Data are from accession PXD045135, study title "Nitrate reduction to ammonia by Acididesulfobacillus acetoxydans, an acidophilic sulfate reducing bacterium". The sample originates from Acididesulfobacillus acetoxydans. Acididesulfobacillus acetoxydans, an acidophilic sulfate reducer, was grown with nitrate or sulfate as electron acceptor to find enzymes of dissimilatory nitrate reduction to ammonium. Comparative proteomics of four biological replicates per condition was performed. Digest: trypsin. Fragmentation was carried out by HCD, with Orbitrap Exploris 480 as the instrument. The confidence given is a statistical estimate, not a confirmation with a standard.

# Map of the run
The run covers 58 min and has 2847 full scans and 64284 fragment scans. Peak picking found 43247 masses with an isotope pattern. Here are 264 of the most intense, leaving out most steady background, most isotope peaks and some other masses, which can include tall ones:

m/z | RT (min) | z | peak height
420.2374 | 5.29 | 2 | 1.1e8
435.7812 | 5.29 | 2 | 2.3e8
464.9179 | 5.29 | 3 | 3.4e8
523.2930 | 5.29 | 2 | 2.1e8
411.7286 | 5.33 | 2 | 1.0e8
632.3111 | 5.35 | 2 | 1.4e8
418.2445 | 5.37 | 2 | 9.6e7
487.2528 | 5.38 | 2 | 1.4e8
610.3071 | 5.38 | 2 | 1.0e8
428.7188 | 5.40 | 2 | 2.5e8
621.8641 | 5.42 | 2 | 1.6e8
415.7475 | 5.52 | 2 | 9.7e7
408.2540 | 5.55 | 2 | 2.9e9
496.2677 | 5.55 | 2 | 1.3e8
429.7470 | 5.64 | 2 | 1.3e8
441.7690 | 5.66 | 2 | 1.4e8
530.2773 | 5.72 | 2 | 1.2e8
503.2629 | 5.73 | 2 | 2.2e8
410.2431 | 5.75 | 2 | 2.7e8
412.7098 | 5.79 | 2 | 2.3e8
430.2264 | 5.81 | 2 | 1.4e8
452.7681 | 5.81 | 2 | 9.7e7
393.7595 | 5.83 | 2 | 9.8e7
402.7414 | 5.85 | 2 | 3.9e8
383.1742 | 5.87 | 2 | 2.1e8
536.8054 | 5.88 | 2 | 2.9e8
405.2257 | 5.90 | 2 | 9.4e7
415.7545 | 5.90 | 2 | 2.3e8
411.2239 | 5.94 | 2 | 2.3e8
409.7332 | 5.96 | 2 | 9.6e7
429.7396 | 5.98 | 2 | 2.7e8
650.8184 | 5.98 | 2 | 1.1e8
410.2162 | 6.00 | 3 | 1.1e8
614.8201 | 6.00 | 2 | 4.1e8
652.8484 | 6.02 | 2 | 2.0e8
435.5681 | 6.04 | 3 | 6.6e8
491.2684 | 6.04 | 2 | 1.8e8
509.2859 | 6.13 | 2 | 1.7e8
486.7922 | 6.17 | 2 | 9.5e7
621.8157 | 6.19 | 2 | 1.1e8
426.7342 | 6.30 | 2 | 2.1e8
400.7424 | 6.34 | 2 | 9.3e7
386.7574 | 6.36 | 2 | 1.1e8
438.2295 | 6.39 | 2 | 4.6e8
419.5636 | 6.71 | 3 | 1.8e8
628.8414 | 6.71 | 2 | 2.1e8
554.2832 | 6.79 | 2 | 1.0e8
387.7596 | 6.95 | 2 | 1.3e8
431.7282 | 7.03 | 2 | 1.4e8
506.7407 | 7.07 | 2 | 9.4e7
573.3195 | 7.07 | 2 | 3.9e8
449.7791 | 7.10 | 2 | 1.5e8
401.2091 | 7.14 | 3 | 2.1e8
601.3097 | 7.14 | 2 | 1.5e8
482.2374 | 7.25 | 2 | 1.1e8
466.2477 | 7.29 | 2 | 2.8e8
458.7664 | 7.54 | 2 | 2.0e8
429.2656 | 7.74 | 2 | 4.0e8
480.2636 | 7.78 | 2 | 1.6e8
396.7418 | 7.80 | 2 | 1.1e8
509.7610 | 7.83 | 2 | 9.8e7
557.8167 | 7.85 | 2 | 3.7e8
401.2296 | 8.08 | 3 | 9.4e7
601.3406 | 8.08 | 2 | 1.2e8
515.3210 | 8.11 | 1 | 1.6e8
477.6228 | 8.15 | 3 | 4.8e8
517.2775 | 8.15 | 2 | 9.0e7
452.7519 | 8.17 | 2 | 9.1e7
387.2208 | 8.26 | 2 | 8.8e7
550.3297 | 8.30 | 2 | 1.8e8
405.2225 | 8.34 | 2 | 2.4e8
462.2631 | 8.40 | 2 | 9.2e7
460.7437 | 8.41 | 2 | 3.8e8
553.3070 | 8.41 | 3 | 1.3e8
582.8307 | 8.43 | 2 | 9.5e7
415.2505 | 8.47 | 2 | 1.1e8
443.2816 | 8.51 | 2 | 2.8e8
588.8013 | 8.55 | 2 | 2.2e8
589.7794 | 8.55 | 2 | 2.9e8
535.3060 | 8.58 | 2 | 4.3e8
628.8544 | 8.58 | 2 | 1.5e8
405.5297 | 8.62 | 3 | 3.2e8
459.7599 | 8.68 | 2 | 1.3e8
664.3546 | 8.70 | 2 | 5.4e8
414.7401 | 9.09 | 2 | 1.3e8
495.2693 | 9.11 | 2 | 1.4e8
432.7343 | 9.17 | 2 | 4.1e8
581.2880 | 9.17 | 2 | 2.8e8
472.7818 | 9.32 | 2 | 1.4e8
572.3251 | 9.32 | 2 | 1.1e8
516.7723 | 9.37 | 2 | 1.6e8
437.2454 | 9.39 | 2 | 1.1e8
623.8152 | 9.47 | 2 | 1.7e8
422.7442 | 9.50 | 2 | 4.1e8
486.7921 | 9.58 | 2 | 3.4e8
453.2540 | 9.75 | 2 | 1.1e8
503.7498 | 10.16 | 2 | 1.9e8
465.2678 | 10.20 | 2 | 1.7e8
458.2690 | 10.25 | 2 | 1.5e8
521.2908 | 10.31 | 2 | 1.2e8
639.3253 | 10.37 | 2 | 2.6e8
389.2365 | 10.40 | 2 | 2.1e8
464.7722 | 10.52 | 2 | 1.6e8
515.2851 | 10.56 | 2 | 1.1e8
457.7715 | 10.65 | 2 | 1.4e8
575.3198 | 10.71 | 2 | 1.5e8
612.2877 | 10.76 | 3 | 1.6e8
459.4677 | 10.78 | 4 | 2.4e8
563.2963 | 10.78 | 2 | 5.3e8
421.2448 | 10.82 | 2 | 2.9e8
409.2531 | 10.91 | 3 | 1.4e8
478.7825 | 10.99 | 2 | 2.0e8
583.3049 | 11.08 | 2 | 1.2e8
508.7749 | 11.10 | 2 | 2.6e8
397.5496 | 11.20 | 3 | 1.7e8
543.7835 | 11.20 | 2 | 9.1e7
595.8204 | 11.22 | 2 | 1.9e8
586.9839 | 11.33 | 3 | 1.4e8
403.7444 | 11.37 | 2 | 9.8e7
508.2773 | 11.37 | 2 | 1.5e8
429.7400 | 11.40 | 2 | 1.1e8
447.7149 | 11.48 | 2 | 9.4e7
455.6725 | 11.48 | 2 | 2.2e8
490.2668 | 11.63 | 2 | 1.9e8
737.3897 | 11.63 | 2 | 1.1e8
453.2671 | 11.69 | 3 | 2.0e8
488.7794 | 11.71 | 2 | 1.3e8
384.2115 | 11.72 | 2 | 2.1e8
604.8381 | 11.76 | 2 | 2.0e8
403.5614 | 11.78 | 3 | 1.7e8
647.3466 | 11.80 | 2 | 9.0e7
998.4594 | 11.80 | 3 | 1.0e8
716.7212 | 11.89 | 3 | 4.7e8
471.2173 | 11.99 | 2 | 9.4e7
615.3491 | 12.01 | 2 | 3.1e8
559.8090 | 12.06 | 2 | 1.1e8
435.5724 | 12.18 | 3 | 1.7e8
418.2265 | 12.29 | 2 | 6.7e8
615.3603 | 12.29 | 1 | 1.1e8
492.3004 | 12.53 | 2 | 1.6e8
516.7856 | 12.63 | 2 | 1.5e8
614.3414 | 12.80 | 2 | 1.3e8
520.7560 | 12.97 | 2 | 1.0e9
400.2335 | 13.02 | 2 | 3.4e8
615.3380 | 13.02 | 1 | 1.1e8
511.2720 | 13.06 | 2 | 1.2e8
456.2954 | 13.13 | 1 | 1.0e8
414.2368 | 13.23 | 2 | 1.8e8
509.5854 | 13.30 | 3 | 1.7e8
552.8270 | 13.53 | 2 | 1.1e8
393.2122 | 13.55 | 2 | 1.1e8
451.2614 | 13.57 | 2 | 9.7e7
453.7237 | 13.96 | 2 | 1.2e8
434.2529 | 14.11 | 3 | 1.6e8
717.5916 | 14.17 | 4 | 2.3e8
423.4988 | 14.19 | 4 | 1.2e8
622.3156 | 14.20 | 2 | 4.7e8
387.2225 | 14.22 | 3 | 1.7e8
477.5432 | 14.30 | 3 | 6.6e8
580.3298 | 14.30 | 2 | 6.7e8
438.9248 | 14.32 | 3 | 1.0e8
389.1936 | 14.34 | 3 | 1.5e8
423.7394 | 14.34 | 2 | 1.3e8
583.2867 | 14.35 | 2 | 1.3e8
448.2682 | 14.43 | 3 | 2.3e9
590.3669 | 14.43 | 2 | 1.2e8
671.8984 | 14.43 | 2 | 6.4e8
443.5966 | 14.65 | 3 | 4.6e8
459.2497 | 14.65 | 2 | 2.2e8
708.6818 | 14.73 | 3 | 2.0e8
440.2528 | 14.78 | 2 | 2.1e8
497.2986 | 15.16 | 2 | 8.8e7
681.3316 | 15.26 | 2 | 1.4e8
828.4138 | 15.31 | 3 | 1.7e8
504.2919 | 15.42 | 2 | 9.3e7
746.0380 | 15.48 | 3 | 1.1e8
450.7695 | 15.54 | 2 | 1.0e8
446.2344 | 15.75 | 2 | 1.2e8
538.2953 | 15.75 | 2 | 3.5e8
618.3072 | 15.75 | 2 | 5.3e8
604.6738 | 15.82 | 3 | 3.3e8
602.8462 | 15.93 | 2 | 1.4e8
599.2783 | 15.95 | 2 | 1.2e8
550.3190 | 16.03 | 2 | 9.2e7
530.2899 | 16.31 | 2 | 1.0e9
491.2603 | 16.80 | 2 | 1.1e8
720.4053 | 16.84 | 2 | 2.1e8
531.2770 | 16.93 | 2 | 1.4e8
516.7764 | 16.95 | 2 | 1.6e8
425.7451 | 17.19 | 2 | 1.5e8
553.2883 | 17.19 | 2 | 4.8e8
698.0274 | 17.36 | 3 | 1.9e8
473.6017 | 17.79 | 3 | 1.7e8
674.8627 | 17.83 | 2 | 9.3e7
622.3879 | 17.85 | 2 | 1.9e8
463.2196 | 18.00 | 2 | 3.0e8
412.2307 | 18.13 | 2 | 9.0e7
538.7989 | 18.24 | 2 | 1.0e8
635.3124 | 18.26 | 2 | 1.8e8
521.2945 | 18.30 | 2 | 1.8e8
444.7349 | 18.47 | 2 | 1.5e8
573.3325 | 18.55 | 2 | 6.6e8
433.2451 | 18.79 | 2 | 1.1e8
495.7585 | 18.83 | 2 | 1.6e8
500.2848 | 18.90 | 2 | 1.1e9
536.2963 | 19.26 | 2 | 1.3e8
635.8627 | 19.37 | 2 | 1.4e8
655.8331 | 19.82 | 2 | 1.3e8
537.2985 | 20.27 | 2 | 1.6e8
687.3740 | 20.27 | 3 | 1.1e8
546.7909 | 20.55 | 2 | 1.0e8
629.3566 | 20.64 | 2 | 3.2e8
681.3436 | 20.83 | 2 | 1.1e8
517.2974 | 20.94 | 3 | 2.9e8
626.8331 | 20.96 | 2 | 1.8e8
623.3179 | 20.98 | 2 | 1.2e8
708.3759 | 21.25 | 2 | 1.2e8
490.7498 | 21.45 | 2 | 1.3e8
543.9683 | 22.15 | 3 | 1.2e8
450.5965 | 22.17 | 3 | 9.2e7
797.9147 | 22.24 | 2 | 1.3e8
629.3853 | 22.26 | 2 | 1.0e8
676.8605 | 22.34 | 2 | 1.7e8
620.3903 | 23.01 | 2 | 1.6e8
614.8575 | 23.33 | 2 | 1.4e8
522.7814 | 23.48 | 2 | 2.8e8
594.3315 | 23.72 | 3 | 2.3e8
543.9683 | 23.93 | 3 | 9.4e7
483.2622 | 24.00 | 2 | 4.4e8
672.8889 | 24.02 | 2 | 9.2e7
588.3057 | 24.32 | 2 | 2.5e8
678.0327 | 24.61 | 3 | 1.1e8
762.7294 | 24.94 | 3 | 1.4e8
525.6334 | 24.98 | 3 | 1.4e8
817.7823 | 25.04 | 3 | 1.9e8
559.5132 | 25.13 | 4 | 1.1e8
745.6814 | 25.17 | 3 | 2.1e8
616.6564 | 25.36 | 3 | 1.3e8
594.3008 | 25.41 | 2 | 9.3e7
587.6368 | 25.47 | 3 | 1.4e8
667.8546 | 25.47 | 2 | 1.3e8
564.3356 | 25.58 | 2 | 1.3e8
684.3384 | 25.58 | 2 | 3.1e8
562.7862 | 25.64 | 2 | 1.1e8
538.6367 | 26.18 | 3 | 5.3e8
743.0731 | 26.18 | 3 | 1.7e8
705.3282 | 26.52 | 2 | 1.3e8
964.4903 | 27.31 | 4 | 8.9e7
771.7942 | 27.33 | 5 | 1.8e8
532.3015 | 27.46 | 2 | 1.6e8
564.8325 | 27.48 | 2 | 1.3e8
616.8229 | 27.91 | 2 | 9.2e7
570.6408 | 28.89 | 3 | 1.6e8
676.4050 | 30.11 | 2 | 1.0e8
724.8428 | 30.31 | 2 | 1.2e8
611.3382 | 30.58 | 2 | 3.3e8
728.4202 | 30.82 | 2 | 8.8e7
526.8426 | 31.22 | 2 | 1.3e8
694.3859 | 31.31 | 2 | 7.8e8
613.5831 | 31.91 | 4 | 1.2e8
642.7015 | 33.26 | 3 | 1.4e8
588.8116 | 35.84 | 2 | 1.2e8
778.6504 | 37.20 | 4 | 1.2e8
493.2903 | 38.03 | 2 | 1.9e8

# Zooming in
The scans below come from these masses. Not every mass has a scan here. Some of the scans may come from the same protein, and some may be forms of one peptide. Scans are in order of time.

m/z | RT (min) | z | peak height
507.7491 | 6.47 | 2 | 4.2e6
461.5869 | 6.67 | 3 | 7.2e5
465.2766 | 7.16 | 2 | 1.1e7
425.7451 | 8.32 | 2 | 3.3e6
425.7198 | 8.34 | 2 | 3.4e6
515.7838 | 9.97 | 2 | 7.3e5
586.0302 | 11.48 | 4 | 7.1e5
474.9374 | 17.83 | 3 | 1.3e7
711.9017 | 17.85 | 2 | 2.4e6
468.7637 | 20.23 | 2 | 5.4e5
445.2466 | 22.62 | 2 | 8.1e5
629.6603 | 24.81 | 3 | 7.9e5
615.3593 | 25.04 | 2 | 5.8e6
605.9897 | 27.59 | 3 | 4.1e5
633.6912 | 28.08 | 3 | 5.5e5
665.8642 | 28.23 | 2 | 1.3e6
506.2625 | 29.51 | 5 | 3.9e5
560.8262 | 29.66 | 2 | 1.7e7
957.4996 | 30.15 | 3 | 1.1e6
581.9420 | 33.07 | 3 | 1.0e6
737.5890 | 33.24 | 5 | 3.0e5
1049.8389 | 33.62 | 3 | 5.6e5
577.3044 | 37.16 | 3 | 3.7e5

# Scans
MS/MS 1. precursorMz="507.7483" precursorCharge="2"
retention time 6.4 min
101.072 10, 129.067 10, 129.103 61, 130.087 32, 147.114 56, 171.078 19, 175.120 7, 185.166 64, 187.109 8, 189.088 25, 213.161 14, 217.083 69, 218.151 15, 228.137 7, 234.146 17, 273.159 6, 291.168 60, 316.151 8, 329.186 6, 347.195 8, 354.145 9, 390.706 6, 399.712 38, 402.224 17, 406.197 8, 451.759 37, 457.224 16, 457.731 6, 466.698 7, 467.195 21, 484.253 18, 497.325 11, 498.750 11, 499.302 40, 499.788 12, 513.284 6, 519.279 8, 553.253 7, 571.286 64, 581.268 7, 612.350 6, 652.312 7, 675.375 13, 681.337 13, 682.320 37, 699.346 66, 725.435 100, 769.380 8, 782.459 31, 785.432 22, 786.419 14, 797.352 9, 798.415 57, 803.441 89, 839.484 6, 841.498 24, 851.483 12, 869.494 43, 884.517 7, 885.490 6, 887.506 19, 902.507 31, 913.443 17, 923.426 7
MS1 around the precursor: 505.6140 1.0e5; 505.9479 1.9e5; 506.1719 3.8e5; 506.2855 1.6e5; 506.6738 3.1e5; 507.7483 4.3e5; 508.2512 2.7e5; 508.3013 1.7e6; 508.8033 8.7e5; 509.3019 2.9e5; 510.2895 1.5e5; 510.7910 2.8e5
Peptide matches:
1. TDVQSHEAK 99%
From: Thioredoxin reductase (DEACI_2540, A0A8S0X5R1)
Labelled peaks: 101.072 [imm(Q)]; 129.103 [y1-H2O]; 130.087 [y1-NH3]; 147.114 [y1]; 189.088 [a2]; 217.083 [b2]; 218.151 [y2]; 316.151 [b3]; 329.186 [y3-H2O]; 347.195 [y3]; 354.145 [int. SHE]; 390.706 [y7-H2O^2]; 399.712 [y7^2]; 457.224 [y8^2]; 484.253 [y4]; 571.286 [y5]; 681.337 [y6-H2O]; 682.320 [y6-NH3]; 699.346 [y6]; 797.352 [b7]; 798.415 [y7]; 913.443 [y8]

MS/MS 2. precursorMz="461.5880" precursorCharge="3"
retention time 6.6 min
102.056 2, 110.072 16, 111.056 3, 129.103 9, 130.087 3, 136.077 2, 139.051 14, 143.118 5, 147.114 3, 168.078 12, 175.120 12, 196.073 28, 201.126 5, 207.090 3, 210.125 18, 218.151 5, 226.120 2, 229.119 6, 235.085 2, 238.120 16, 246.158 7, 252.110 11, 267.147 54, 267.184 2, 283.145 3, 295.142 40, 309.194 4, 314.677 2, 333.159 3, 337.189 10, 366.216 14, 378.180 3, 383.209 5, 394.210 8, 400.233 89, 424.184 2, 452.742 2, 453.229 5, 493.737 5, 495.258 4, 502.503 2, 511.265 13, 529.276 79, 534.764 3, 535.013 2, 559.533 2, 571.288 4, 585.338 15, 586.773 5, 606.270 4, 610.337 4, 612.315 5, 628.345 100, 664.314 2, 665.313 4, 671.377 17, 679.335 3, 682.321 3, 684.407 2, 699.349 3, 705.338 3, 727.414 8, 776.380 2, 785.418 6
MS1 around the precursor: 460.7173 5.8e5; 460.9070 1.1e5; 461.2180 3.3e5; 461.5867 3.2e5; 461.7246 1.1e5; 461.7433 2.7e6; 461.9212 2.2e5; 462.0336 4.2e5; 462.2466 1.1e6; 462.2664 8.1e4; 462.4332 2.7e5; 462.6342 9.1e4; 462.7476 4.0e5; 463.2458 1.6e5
Relative to scan 1, this peptide measures about 368.26 Da heavier. Recurring here: that scan's y1, y2, y5 and y6. Moved by the same mass: that scan's b2 to 585.338 (b5 here), b3 to 684.407 (b6 here).
Peptide matches:
1. RVITDVQSHEAK 90%
From: Thioredoxin reductase (DEACI_2540, A0A8S0X5R1)
Labelled peaks: 102.056 [imm(E)]; 110.072 [imm(H)]; 129.103 [y1-H2O]; 130.087 [y1-NH3]; 147.114 [y1]; 201.126 [y2-NH3]; 218.151 [y2]; 571.288 [y5]; 585.338 [b5]; 682.321 [y6-NH3]; 684.407 [b6]; 699.349 [y6]

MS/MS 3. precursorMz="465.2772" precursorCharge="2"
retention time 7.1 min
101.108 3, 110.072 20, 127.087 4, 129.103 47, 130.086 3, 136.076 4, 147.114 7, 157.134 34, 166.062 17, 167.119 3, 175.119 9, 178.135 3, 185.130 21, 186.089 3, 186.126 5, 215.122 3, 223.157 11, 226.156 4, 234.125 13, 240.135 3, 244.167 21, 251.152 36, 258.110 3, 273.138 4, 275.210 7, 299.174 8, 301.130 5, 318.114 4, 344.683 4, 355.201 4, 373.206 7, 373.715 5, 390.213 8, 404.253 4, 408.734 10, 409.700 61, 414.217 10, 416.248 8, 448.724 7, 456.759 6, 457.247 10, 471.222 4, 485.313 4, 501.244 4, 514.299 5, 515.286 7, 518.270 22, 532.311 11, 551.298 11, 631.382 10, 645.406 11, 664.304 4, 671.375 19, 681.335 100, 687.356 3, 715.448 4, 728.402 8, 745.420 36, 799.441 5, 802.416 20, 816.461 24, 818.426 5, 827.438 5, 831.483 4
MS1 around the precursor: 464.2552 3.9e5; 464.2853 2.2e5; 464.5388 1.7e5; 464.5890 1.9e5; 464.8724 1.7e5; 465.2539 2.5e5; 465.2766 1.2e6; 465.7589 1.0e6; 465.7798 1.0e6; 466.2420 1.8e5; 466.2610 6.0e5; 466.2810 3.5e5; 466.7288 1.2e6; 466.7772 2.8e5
Peptide matches:
1. LANVQEKK 99%
From: Ferritin- like diiron domain protein (DEACI_0923, A0A8S0WWG6)
Labelled peaks: 101.108 [imm(K)]; 129.103 [y1-H2O]; 130.086 [y1-NH3]; 147.114 [y1]; 157.134 [a2]; 167.119 [b2-H2O]; 185.130 [b2]; 275.210 [y2]; 299.174 [b3]; 404.253 [y3]; 408.734 [y7^2]; 456.759 [precursor-NH3^2]; 471.222 [int. NVQE]; 514.299 [y4-H2O]; 515.286 [y4-NH3]; 532.311 [y4]; 631.382 [y5]; 728.402 [y6-NH3]; 745.420 [y6]; 799.441 [y7-NH3]; 816.461 [y7]

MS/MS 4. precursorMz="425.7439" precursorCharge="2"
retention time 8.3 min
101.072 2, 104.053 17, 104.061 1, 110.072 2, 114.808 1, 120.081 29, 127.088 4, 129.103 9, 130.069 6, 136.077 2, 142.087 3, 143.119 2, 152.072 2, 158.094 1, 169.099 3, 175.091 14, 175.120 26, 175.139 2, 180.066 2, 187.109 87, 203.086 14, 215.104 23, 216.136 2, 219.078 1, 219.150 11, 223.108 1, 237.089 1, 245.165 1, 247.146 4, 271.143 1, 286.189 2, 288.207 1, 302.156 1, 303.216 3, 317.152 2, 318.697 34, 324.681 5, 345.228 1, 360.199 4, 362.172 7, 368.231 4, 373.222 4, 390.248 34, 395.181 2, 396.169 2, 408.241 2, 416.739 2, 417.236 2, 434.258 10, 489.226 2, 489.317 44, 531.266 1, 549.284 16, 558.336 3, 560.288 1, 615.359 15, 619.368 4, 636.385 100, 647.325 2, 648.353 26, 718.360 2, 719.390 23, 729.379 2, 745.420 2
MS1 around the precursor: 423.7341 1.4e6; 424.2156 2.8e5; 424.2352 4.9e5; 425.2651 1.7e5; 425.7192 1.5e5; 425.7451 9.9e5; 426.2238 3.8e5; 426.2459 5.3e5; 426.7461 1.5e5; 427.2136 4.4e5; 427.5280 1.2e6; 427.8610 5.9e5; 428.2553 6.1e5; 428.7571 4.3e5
Peptide matches:
1. DVFVSKR 99%
From: Glycosyltransferase family 36 (DEACI_2088, A0A8S0WYD3)
Labelled peaks: 120.081 [imm(F)]; 158.094 [y1-NH3]; 175.120 [y1]; 187.109 [a2]; 215.104 [b2]; 216.136 [int. SK]; 219.150 [int. VF-CO]; 245.165 [y4^2]; 247.146 [int. VF]; 286.189 [y2-NH3]; 303.216 [y2]; 318.697 [y5^2]; 362.172 [b3]; 368.231 [y6^2]; 373.222 [y3-NH3]; 390.248 [y3]; 416.739 [precursor-H2O^2]; 417.236 [precursor-NH3^2]; 489.317 [y4]; 636.385 [y5]

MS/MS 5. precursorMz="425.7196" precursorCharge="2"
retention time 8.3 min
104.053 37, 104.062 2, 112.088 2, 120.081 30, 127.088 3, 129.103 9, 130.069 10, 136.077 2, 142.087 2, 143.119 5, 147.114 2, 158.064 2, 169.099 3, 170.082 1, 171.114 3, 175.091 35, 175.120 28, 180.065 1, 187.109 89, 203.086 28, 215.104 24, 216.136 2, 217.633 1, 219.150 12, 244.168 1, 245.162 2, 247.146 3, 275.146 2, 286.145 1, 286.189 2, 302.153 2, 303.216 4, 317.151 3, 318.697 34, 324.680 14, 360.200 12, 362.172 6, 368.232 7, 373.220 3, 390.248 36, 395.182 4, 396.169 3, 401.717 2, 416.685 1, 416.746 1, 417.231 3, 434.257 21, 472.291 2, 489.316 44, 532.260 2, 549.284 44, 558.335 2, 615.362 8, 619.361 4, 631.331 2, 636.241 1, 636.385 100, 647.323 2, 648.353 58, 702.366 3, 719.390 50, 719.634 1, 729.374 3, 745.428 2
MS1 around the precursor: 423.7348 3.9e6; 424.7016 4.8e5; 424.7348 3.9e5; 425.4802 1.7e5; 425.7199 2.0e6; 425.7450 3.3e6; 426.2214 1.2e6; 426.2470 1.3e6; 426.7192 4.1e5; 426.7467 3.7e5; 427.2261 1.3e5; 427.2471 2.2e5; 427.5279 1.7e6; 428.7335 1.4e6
Peptide matches:
1. MAVDMKR 99%
From: 2-isopropylmalate synthase 2 (DEACI_2848, A0A8S0VXX2)
Labelled peaks: 104.053 [imm(M)]; 112.088 [imm(R-NH3)]; 143.119 [int. AV-CO]; 171.114 [int. AV]; 175.091 [a2]; 175.120 [y1]; 187.109 [int. VD-CO]; 203.086 [b2]; 215.104 [int. VD]; 275.146 [y4^2]; 286.189 [y2-NH3]; 302.153 [b3]; 303.216 [y2]; 324.680 [y5^2]; 360.200 [y6^2]; 417.231 [y3-NH3]; 434.257 [y3]; 532.260 [y4-NH3]; 549.284 [y4]; 631.331 [y5-NH3]; 648.353 [y5]; 702.366 [y6-NH3]; 719.390 [y6]

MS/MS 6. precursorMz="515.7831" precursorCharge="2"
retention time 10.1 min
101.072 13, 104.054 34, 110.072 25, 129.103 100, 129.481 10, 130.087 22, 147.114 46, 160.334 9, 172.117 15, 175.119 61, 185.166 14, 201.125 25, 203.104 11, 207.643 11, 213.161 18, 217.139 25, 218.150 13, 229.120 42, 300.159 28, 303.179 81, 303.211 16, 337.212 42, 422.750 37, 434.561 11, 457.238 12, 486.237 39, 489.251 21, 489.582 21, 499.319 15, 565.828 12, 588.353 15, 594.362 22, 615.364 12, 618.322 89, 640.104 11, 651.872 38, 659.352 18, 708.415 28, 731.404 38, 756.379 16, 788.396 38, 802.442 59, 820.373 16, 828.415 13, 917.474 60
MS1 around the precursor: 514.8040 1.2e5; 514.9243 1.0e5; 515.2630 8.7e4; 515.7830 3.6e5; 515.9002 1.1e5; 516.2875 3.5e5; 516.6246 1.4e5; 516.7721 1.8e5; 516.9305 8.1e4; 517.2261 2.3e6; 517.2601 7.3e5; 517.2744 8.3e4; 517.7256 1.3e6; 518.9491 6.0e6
Peptide matches:
1. IDALGQNTAK 99%
From: Stage 0 sporulation protein A homolog (DEACI_0731, A0A8S0WW72)
Labelled peaks: 101.072 [imm(Q)]; 129.103 [y1-H2O]; 130.087 [y1-NH3]; 147.114 [y1]; 201.125 [a2]; 218.150 [y2]; 229.120 [b2]; 300.159 [b3]; 618.322 [y6]; 731.404 [y7]; 802.442 [y8]; 917.474 [y9]

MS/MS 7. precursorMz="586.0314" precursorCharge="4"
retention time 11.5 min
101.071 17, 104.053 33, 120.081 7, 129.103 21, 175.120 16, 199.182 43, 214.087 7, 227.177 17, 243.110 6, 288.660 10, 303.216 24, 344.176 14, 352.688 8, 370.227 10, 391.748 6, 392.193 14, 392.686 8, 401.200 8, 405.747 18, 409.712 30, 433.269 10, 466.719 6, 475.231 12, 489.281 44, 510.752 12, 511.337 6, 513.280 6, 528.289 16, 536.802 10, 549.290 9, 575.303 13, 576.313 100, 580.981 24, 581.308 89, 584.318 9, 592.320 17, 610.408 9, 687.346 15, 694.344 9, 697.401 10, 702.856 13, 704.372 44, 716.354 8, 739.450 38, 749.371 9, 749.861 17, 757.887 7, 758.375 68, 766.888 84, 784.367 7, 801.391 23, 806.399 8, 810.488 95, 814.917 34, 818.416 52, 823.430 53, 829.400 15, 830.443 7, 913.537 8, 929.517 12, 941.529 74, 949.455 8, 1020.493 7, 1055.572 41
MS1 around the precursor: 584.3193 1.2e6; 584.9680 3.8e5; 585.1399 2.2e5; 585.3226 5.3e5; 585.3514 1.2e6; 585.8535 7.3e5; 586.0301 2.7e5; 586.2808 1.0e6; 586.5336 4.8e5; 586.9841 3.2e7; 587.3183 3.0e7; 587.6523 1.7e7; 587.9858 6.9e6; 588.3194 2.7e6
Peptide matches:
1. FM[Oxidation]SNTNKAPTFAENGEPGKER 50%
2. none of these 50%
From: GTPase Obg (obg, A0A8S0X2Q7), if the peptide is right
Labelled peaks: 104.053 [imm(M)]; 120.081 [imm(F)]; 175.120 [y1]; 489.281 [y4]; 716.354 [y13^2]
Another precursor seems to contribute: LLQRVEAMNQSGEKR, 3+, precursor 586.98. Ions: 227.177 [b2]; 303.216 [y2]; 511.337 [b4]; 576.313 [y5]; 704.372 [y6]; 739.450 [b6]; 810.488 [b7]; 818.416 [y7]; 941.529 [b8]; 949.455 [y8]; 1020.493 [y9]; 1055.572 [b9]

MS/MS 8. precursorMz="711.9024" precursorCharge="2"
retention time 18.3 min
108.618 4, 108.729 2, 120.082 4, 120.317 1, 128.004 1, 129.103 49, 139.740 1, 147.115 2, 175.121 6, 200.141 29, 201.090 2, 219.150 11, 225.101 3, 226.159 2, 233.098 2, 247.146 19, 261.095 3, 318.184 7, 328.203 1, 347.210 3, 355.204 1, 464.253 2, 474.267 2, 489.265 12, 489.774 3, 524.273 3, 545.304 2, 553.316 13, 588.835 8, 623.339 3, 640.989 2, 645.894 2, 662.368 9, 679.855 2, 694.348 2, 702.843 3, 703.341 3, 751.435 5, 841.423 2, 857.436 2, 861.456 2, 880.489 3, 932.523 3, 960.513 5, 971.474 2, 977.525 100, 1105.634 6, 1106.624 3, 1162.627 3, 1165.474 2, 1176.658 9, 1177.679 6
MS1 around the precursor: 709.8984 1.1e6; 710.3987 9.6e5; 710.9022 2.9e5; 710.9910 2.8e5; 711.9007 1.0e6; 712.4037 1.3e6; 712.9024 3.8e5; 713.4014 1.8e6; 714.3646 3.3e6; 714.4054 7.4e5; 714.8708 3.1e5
Peptide matches:
1. VFAKPEKVYWR 99%
From: Ferritin- like diiron domain protein (DEACI_0923, A0A8S0WWG6)
Labelled peaks: 120.082 [imm(F)]; 175.121 [y1]; 200.141 [int. AK]; 219.150 [a2]; 226.159 [int. KP]; 247.146 [b2]; 318.184 [b3]; 347.210 [int. FAK]; 489.265 [y7^2]; 524.273 [y3]; 553.316 [y8^2]; 588.835 [y9^2]; 623.339 [y4]; 662.368 [y10^2]; 751.435 [y5]; 880.489 [y6]; 960.513 [y7-NH3]; 977.525 [y7]; 1105.634 [y8]; 1176.658 [y9]

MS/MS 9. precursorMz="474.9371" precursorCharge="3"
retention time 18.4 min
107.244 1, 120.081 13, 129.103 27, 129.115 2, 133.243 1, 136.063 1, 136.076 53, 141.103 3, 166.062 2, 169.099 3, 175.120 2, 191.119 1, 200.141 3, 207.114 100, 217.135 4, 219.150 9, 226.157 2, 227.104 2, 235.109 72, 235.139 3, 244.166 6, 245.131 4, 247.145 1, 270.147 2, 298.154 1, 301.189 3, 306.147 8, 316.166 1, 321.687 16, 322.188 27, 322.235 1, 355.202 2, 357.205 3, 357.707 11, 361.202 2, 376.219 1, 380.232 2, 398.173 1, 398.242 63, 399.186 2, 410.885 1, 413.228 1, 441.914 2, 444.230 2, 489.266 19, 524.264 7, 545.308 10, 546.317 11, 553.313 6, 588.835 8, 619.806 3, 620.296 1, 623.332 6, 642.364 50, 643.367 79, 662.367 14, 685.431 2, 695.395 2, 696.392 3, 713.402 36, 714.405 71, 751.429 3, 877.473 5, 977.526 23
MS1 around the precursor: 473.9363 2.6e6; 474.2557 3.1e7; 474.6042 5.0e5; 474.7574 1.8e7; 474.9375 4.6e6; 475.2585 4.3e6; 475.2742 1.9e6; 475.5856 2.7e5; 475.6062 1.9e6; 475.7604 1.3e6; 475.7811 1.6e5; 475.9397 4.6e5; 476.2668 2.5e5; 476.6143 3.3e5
The same neutral mass as scan 8, at another charge and at about the same time. Recurring here: that scan's y3, y4, y5, y7, y7^2, y8^2, y9^2 and y10^2.
Peptide matches:
1. VFAKPEKVYWR 99%
From: Ferritin- like diiron domain protein (DEACI_0923, A0A8S0WWG6)
Labelled peaks: 120.081 [imm(F)]; 129.115 [imm(R)]; 136.076 [imm(Y)]; 175.120 [y1]; 219.150 [a2]; 247.145 [b2]; 355.202 [int. KPE]; 361.202 [y2]; 376.219 [y5^2]; 441.914 [y10^3]; 489.266 [y7^2]; 524.264 [y3]; 553.313 [y8^2]; 588.835 [y9^2]; 623.332 [y4]; 662.367 [y10^2]; 751.429 [y5]; 977.526 [y7]
Another precursor seems to contribute: AYAPFPGPK, 2+, precursor 474.26. Ions: 235.109 [b2]; 244.166 [y2]; 301.189 [y3]; 306.147 [b3]; 398.242 [y4]; 545.308 [y5]; 642.364 [y6]; 713.402 [y7]

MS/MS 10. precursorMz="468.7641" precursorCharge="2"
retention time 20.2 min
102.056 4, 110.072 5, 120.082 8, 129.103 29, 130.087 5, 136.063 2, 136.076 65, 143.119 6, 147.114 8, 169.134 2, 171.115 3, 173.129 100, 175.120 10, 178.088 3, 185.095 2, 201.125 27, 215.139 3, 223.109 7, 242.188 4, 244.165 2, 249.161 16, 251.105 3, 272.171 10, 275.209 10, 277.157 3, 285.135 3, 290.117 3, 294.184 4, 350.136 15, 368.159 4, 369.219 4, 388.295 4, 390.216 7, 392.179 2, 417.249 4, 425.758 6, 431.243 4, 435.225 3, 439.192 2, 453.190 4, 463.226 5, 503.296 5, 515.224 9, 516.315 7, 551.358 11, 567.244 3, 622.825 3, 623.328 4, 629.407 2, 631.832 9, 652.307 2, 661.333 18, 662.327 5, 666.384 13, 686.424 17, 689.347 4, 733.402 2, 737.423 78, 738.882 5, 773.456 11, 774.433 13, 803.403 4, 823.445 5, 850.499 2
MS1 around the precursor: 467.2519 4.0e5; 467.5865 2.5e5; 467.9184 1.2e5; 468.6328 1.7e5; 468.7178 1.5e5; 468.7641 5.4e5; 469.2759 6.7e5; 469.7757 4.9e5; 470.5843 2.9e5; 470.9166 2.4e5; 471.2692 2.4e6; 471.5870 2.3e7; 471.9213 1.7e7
Peptide matches:
1. YSGLVLER 98%
From: Bacterioferritin (Cytochrome b1) (DEACI_0842, A0A8S0X3L3)
Labelled peaks: 102.056 [imm(E)]; 136.076 [imm(Y)]; 175.120 [y1]; 223.109 [a2]; 251.105 [b2]; 290.117 [b3-H2O]; 417.249 [y3]; 516.315 [y4]; 629.407 [y5]; 686.424 [y6]; 773.456 [y7]
Another precursor seems to contribute: SLADYLKK, 2+, precursor 469.27. Ions: 147.114 [y1]; 201.125 [b2]; 275.209 [y2]; 388.295 [y3]; 551.358 [y4]; 666.384 [y5]; 737.423 [y6]

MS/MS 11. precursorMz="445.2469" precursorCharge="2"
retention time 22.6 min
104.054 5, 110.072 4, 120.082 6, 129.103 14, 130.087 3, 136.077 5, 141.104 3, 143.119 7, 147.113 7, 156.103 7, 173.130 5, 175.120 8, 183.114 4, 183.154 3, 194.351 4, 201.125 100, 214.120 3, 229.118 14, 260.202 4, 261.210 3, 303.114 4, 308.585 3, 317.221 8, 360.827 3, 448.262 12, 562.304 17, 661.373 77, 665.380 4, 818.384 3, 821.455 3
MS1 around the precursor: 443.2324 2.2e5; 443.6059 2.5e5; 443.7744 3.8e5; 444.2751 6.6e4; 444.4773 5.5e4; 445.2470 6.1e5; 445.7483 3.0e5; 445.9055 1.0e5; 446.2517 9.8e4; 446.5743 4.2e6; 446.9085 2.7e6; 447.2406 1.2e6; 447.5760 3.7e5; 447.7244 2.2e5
Peptide matches:
1. DIVNMGLK 99%
From: 2-isopropylmalate synthase 2 (DEACI_2848, A0A8S0VXX2)
Labelled peaks: 104.054 [imm(M)]; 129.103 [y1-H2O]; 130.087 [y1-NH3]; 147.113 [y1]; 201.125 [a2]; 214.120 [int. VN]; 229.118 [b2]; 260.202 [y2]; 303.114 [int. NMG]; 317.221 [y3]; 448.262 [y4]; 562.304 [y5]; 661.373 [y6]

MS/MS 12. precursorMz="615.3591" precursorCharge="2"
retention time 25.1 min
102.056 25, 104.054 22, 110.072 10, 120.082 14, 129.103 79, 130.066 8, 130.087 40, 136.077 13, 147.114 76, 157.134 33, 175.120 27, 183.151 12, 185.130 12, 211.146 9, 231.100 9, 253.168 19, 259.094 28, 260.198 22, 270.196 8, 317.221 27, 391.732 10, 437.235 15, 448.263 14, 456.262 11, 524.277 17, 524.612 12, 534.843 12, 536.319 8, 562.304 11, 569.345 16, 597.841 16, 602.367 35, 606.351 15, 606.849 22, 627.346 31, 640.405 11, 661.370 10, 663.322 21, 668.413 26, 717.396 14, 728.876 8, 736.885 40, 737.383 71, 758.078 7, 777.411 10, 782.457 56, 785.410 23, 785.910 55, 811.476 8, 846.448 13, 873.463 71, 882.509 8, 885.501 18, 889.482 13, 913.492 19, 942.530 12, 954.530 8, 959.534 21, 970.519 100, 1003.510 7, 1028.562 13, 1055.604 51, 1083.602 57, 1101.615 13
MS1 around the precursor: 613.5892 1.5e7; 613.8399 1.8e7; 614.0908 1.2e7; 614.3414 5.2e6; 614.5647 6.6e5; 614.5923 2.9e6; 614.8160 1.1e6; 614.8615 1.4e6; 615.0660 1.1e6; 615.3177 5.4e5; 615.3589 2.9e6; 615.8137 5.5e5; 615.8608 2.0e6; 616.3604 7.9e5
Relative to scan 11, the neutral mass is about 340.22 Da heavier. Recurring here: that scan's y1, y2, y3, y4, y5 and y6. Moved by the same mass: scan 11's b2 to 569.345 (b5 here).
Peptide matches:
1. AIRDIVNMGLK 99%
From: 2-isopropylmalate synthase 2 (DEACI_2848, A0A8S0VXX2)
Labelled peaks: 104.054 [imm(M)]; 129.103 [y1-H2O]; 130.087 [y1-NH3]; 147.114 [y1]; 157.134 [a2]; 185.130 [b2]; 260.198 [y2]; 317.221 [y3]; 391.732 [b7^2]; 448.263 [y4]; 456.262 [b4]; 562.304 [y5]; 569.345 [b5]; 606.351 [precursor-H2O^2]; 606.849 [precursor-NH3^2]; 661.370 [y6]; 668.413 [b6]; 782.457 [b7]; 885.501 [a8]; 889.482 [y8]; 913.492 [b8]; 942.530 [a9]; 970.519 [b9]; 1028.562 [y9-NH3]; 1055.604 [a10]; 1083.602 [b10]
Another precursor seems to contribute: LRIEDALAATR, 2+, precursor 614.86. Ions: 175.120 [y1]; 270.196 [b2]; 602.367 [y6]; 627.346 [b5]; 717.396 [y7]; 811.476 [b7]; 882.509 [b8]

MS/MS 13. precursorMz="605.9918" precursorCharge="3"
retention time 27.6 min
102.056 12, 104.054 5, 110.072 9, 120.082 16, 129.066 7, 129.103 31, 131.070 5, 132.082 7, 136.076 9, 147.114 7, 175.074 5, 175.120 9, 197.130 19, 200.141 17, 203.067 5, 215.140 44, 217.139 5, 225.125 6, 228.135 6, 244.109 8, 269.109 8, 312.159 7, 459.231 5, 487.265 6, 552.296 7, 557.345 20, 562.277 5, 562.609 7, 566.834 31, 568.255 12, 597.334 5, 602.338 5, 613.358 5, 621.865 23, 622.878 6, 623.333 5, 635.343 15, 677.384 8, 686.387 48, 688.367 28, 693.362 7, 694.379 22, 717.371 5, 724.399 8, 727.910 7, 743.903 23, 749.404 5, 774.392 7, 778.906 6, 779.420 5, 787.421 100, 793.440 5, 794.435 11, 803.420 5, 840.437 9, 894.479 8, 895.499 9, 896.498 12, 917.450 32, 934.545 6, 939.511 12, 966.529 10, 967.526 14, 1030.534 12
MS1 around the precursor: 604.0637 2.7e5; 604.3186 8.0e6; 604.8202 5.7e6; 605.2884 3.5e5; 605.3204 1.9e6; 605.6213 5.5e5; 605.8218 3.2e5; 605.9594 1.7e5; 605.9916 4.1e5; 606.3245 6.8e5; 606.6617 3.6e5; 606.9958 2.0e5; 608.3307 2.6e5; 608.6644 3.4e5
Peptide matches:
1. EISDEEAEELLKRVR 90%
From: 2-isopropylmalate synthase 2 (DEACI_2848, A0A8S0VXX2)
Labelled peaks: 102.056 [a1]; 175.120 [y1]; 215.140 [a2]; 225.125 [b2-H2O]; 312.159 [b3-H2O]; 557.345 [y9^2]; 613.358 [y10-NH3^2]; 621.865 [y10^2]; 677.384 [y11-H2O^2]; 686.387 [y11^2]; 743.903 [y12^2]; 778.906 [y13-NH3^2]; 787.421 [y13^2]

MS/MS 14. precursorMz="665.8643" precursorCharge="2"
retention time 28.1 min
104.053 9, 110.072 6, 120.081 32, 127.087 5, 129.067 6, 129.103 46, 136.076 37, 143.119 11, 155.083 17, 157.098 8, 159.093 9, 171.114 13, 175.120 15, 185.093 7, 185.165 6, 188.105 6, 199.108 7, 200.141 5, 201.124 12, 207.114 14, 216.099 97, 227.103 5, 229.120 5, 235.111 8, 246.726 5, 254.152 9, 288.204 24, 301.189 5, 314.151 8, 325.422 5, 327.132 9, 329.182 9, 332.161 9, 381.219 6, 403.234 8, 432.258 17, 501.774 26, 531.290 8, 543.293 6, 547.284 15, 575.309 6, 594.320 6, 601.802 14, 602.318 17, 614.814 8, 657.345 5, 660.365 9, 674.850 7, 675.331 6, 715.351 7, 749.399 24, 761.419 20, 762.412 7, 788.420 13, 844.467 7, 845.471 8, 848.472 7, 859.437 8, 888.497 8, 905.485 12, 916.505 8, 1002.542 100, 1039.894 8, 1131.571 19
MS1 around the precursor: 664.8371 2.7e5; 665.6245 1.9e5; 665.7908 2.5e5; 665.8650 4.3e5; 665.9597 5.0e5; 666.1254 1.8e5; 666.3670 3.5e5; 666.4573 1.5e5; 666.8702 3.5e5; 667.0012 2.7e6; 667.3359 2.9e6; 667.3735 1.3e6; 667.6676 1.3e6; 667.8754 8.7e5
Peptide matches:
1. TNIPGVFAAGDIR 99%
From: Thioredoxin reductase (DEACI_2540, A0A8S0X5R1)
Labelled peaks: 120.081 [imm(F)]; 127.087 [int. PG-CO]; 129.067 [int. AG]; 129.103 [int. GV-CO]; 155.083 [int. PG]; 157.098 [int. GV]; 175.120 [y1]; 188.105 [a2]; 201.124 [int. DI-CO]; 216.099 [b2]; 229.120 [int. DI]; 254.152 [int. PGV]; 288.204 [y2]; 301.189 [a3]; 329.182 [b3]; 403.234 [y3]; 501.774 [y10^2]; 531.290 [y5]; 543.293 [int. PGVFAA]; 657.345 [precursor-NH3^2]; 749.399 [y7]; 848.472 [y8]; 905.485 [y9]; 1002.542 [y10]

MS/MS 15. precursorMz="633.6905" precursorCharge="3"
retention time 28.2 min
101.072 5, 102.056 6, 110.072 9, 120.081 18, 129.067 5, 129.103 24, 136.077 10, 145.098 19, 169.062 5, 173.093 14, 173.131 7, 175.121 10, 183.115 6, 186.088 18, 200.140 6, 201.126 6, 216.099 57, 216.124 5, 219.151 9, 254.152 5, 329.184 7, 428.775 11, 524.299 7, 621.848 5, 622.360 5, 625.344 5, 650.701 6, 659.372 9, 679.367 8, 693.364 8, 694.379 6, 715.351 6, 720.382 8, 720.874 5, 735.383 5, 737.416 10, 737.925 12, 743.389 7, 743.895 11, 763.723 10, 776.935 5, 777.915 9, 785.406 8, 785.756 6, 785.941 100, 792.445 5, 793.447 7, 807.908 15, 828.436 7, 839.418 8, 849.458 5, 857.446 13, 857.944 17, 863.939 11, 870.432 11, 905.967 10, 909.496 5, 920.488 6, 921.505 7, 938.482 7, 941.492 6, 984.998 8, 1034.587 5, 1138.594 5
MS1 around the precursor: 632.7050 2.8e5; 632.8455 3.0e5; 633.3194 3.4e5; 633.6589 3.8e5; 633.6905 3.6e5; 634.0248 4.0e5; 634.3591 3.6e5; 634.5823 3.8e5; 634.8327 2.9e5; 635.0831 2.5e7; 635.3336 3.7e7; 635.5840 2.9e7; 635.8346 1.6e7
Relative to scan 14, the neutral mass is about 568.34 Da heavier. Recurring here: that scan's b2, b3 and y1. Shifted by that mass, divided by the ion's charge: that scan's y10^2 to 785.941 (y15^2 here).
Peptide matches:
1. TNIPGVFAAGDIRTTPLR 90%
From: Thioredoxin reductase (DEACI_2540, A0A8S0X5R1)
Labelled peaks: 120.081 [imm(F)]; 175.121 [y1]; 216.099 [b2]; 254.152 [int. PGV]; 329.184 [b3]; 428.775 [y7^2]; 524.299 [y15^3]; 659.372 [y12^2]; 737.416 [y14^2]; 737.925 [y14^2 M+1]; 776.935 [y15-H2O^2]; 785.941 [y15^2]; 1138.594 [b12-H2O]

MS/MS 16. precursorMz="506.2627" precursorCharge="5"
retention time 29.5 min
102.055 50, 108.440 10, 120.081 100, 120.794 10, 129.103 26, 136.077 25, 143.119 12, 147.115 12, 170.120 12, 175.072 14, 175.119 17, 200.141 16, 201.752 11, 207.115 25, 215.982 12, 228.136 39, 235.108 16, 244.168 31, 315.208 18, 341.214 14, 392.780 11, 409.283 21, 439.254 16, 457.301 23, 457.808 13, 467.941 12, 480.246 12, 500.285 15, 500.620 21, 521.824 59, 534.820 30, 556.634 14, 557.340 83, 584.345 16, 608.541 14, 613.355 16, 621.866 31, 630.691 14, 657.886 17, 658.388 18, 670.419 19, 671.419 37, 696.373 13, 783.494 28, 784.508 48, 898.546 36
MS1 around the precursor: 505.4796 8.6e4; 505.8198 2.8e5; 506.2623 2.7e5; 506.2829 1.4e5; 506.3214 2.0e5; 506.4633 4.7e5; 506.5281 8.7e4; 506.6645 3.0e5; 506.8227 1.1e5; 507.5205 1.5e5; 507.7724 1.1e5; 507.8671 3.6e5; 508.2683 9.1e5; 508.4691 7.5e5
Against scan 13, this peptide measures about 711.32 Da heavier. The peaks in common include that scan's y1, y9^2 and y10^2.
Peptide matches:
1. FSEYGKEISDEEAEELLKRVR 90%
From: 2-isopropylmalate synthase 2 (DEACI_2848, A0A8S0VXX2)
Labelled peaks: 102.055 [imm(E)]; 120.081 [imm(F)]; 136.077 [imm(Y)]; 175.119 [y1]; 207.115 [a2]; 235.108 [b2]; 392.780 [y6^2]; 457.301 [y7^2]; 521.824 [y8^2]; 557.340 [y9^2]; 613.355 [y10-NH3^2]; 621.866 [y10^2]

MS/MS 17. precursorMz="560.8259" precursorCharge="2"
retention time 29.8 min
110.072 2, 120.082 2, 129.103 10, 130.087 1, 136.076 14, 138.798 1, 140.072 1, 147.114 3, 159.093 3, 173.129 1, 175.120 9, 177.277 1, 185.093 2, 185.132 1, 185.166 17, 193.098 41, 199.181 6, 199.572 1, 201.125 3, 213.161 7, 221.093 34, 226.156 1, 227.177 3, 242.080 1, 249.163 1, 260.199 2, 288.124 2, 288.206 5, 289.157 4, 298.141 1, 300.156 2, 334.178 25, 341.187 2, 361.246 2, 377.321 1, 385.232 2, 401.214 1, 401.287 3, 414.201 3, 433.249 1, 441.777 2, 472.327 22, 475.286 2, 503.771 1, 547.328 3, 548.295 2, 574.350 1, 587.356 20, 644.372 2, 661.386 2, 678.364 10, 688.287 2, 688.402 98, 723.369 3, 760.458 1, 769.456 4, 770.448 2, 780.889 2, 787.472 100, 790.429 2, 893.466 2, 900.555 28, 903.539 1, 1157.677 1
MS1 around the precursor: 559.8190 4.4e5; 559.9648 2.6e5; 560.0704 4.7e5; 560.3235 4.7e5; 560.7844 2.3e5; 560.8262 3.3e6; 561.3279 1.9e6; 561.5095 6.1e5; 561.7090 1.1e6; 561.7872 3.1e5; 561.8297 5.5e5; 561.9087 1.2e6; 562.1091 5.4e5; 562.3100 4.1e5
Peptide matches:
1. GYIVTDALLR 99%
From: Thioredoxin reductase (DEACI_2540, A0A8S0X5R1)
Labelled peaks: 136.076 [imm(Y)]; 173.129 [int. VT-CO]; 175.120 [y1]; 185.166 [int. IV-CO]; 193.098 [a2]; 199.181 [int. LL-CO]; 201.125 [int. VT]; 213.161 [int. IV]; 221.093 [b2]; 227.177 [int. LL]; 288.206 [y2]; 300.156 [int. DAL]; 334.178 [b3]; 385.232 [y7-H2O^2]; 401.287 [y3]; 433.249 [b4]; 441.777 [y8-H2O^2]; 472.327 [y4]; 587.356 [y5]; 688.402 [y6]; 769.456 [y7-H2O]; 770.448 [y7-NH3]; 787.472 [y7]; 900.555 [y8]

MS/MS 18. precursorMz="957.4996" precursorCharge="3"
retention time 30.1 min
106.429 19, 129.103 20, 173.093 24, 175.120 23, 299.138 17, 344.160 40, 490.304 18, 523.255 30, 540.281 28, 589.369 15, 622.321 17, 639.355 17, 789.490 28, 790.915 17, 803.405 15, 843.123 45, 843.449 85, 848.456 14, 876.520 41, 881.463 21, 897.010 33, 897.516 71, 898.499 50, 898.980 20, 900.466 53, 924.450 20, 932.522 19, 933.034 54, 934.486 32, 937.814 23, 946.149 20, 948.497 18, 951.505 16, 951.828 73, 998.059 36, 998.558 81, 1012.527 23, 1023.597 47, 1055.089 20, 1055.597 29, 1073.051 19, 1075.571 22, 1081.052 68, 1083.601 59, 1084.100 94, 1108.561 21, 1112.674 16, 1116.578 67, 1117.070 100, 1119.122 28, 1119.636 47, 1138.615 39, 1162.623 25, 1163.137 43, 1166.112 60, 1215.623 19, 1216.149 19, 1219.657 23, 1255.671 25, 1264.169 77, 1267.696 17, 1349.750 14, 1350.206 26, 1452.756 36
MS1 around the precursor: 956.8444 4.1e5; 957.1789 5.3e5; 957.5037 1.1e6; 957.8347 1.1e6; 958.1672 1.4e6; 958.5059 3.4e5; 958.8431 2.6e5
Peptide matches:
1. ATGNPVVAHEVTNKGEQDFSSLVTTLR 99%
From: Leu/Ile/Val-binding protein family signature (DEACI_1620, A0A8S0XWE0)
Labelled peaks: 173.093 [b2]; 175.120 [y1]; 344.160 [b4]; 490.304 [y4]; 523.255 [b6-NH3]; 540.281 [b6]; 589.369 [y5]; 622.321 [b7-NH3]; 639.355 [b7]; 789.490 [y7]; 790.915 [y14^2]; 876.520 [y8]; 924.450 [b18^2]; 951.505 [precursor-H2O^3]; 951.828 [precursor-NH3^3]; 1012.527 [y18^2]; 1023.597 [y9]; 1075.571 [b11]; 1081.052 [y19^2]; 1116.578 [y20^2]; 1138.615 [y10]; 1166.112 [y21^2]; 1215.623 [y22^2]; 1255.671 [y23-NH3^2]; 1264.169 [y23^2]; 1452.756 [y13]

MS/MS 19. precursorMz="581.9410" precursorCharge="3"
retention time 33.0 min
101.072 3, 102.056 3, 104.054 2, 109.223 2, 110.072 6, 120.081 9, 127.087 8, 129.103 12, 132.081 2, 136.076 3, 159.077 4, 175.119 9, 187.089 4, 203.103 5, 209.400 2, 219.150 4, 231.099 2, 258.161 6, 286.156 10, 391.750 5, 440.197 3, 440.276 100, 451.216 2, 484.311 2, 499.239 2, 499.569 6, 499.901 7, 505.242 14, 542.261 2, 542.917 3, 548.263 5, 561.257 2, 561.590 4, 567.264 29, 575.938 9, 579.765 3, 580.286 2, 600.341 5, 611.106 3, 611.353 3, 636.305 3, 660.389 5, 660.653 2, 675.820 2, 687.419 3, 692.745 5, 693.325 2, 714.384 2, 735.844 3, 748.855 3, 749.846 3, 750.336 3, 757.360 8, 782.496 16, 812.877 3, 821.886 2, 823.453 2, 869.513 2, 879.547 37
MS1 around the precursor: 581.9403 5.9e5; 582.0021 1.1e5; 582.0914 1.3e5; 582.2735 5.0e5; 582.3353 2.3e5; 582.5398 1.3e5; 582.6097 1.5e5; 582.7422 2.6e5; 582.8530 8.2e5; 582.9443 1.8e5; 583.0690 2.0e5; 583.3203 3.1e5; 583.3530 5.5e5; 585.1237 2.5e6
Peptide matches:
1. TEQNLLAAFAGESQAR with a calcium ion in place of two protons (+37.947 Da) (unlocalised) 30%
2. none of these 70%
From: Ferritin- like diiron domain protein (DEACI_0923, A0A8S0WWG6), if the peptide is right
Labelled peaks: 101.072 [imm(Q)]; 102.056 [imm(E)]; 120.081 [imm(F)]; 175.119 [y1]; 203.103 [a2]; 231.099 [b2]; 505.242 [y14^3]; 575.938 [precursor-H2O^3]; 579.765 [y11^2]; 636.305 [y12^2]; 693.325 [y13^2]; 748.855 [y14-NH3^2]; 757.360 [y14^2]; 812.877 [y15-H2O^2]; 821.886 [y15^2]

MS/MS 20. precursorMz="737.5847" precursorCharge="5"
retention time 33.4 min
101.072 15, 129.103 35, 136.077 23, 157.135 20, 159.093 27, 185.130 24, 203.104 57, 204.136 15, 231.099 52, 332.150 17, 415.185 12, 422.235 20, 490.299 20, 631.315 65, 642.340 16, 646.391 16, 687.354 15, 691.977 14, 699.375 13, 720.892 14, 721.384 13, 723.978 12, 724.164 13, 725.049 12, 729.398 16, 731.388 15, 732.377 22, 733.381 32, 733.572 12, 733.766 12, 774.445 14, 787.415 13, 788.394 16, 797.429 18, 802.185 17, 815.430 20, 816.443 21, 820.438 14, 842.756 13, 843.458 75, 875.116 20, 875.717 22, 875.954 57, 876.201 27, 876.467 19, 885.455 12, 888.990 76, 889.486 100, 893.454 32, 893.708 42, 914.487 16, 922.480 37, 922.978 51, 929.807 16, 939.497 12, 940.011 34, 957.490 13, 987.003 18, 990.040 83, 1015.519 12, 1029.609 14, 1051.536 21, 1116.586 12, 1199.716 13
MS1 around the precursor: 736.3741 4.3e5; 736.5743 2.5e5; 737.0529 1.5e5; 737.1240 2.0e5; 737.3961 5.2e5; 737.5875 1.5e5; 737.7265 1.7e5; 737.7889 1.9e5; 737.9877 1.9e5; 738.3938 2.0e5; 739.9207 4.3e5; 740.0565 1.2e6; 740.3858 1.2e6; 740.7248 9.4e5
Peptide matches:
1. LAEADWKATGNPVVAHEVTNKGEQDFSSLVTTLR 60%
2. none of these 40%
From: Leu/Ile/Val-binding protein family signature (DEACI_1620, A0A8S0XWE0), if the peptide is right
Labelled peaks: 101.072 [imm(Q)]; 157.135 [a2]; 159.093 [imm(W)]; 185.130 [b2]; 490.299 [y4]; 885.455 [b8]; 939.497 [y17-NH3^2]; 957.490 [y27^3]; 987.003 [b19-NH3^2]; 1116.586 [b21^2]
Another precursor seems to contribute: TETTPDDIHGILAAQGILTSR, 3+, precursor 737.06. Ions: 231.099 [b2]; 332.150 [b3]; 646.391 [y6]; 1029.609 [y10]; 1199.716 [y12]

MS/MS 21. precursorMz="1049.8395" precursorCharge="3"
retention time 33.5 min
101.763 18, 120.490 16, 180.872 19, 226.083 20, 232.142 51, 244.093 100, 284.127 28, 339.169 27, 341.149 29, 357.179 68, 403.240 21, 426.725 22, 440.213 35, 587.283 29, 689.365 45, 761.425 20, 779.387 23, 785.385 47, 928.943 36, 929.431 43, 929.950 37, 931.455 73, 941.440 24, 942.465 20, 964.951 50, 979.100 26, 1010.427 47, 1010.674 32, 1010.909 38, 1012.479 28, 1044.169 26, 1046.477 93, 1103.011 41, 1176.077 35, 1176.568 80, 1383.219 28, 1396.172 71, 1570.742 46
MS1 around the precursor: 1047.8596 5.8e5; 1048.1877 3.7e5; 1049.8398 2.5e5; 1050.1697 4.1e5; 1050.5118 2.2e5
Peptide matches:
1. QDLPADGVFIYAGTEPN[Deamidated]AQFAHDGLTADGR 50%
2. QDLPADGVFIYAGTEPNAQ[Deamidated]FAHDGLTADGR 35%
3. none of these 15%
These differ only in where the modification sits.
From: Thioredoxin reductase (DEACI_2540, A0A8S0X5R1), if the peptide is right
Labelled peaks, assuming the first: 226.083 [b2-H2O]; 232.142 [y2]; 244.093 [b2]; 284.127 [int. PAD]; 339.169 [b3-H2O]; 341.149 [int. PADG]; 357.179 [b3]; 587.283 [int. PADGVF]; 689.365 [y7]; 929.431 [y18^2]; 941.440 [y9]; 964.951 [y19^2]; 1012.479 [y10]; 1044.169 [precursor-NH3^3]; 1046.477 [y20^2]; 1103.011 [y21^2]; 1176.568 [y22^2]; 1396.172 [y27^2]; 1570.742 [y15]

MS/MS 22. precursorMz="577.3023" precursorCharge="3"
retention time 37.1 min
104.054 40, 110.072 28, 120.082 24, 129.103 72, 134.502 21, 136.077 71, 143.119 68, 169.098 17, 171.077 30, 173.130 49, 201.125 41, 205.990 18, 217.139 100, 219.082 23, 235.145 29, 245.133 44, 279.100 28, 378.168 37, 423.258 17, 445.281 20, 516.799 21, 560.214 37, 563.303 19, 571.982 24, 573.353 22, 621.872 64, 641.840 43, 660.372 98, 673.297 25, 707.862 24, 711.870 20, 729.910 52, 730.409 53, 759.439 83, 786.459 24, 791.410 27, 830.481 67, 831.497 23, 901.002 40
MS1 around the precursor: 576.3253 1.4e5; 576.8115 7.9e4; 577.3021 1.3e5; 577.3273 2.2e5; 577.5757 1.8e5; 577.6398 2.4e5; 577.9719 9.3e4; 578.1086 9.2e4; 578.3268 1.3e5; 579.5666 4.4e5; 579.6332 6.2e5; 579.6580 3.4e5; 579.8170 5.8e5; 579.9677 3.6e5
Peptide matches:
1. DMQNAINLAVSQINAK 90%
From: Leu/Ile/Val-binding protein family signature (DEACI_1620, A0A8S0XWE0)
Labelled peaks: 104.054 [imm(M)]; 129.103 [y1-H2O]; 201.125 [y2-NH3]; 219.082 [a2]; 445.281 [y4]; 560.214 [b5]; 660.372 [y6]; 673.297 [b6]; 759.439 [y7]; 830.481 [y8]

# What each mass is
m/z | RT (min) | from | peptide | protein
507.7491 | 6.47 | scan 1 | TDVQSHEAK | Thioredoxin reductase (A0A8S0X5R1)
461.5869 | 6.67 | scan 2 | RVITDVQSHEAK | Thioredoxin reductase (A0A8S0X5R1)
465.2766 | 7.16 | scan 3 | LANVQEKK | Ferritin- like diiron domain protein (A0A8S0WWG6)
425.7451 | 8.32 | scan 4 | DVFVSKR | Glycosyltransferase family 36 (A0A8S0WYD3)
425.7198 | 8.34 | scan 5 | MAVDMKR | 2-isopropylmalate synthase 2 (A0A8S0VXX2)
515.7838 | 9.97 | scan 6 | IDALGQNTAK | Stage 0 sporulation protein A homolog (A0A8S0WW72)
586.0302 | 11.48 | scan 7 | FM[Oxidation]SNTNKAPTFAENGEPGKER (only a guess) | obg, if the peptide is right
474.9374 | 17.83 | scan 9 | VFAKPEKVYWR | Ferritin- like diiron domain protein (A0A8S0WWG6)
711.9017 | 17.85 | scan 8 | VFAKPEKVYWR | Ferritin- like diiron domain protein (A0A8S0WWG6)
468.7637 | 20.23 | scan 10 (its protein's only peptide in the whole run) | YSGLVLER | Bacterioferritin (Cytochrome b1) (A0A8S0X3L3) (rests on one peptide)
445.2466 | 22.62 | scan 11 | DIVNMGLK | 2-isopropylmalate synthase 2 (A0A8S0VXX2)
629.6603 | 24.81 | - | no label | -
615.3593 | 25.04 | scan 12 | AIRDIVNMGLK | 2-isopropylmalate synthase 2 (A0A8S0VXX2)
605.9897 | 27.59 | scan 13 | EISDEEAEELLKRVR | 2-isopropylmalate synthase 2 (A0A8S0VXX2)
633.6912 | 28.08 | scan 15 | TNIPGVFAAGDIRTTPLR | Thioredoxin reductase (A0A8S0X5R1)
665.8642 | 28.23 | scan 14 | TNIPGVFAAGDIR | Thioredoxin reductase (A0A8S0X5R1)
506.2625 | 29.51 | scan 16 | FSEYGKEISDEEAEELLKRVR | 2-isopropylmalate synthase 2 (A0A8S0VXX2)
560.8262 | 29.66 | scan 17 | GYIVTDALLR | Thioredoxin reductase (A0A8S0X5R1)
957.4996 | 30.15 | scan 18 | ATGNPVVAHEVTNKGEQDFSSLVTTLR | Leu/Ile/Val-binding protein family signature (A0A8S0XWE0)
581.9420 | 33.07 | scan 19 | TEQNLLAAFAGESQAR with a calcium ion in place of two protons (+37.947 Da); the site is not settled (only a guess) | Ferritin- like diiron domain protein (A0A8S0WWG6), if the peptide is right
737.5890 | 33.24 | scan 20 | LAEADWKATGNPVVAHEVTNKGEQDFSSLVTTLR (uncertain) | Leu/Ile/Val-binding protein family signature (A0A8S0XWE0), if the peptide is right
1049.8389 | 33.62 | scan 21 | QDLPADGVFIYAGTEPN[Deamidated]AQFAHDGLTADGR (only a guess) | Thioredoxin reductase (A0A8S0X5R1), if the peptide is right
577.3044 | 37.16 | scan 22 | DMQNAINLAVSQINAK | Leu/Ile/Val-binding protein family signature (A0A8S0XWE0)

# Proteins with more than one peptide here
- Scans 1, 2, 14, 15 and 17: 5 peptides of Thioredoxin reductase (DEACI_2540, A0A8S0X5R1). These scans cover residues 91-102 and 253-280 of its 304 residues. Scan 21 may belong here too.
- Scans 3, 8 and 9: 2 peptides of Ferritin- like diiron domain protein (DEACI_0923, A0A8S0WWG6). These scans cover residues 125-143 of its 177 residues. Scan 19 may belong here too.
- Scans 5, 11, 12, 13 and 16: 5 peptides of 2-isopropylmalate synthase 2 (DEACI_2848, A0A8S0VXX2). These scans cover residues 91-101, 363-383 and 385-391 of its 409 residues.
- Scans 18 and 22: 2 peptides of Leu/Ile/Val-binding protein family signature (DEACI_1620, A0A8S0XWE0). These scans cover residues 62-77 and 204-230 of its 386 residues. Scan 20 may belong here too.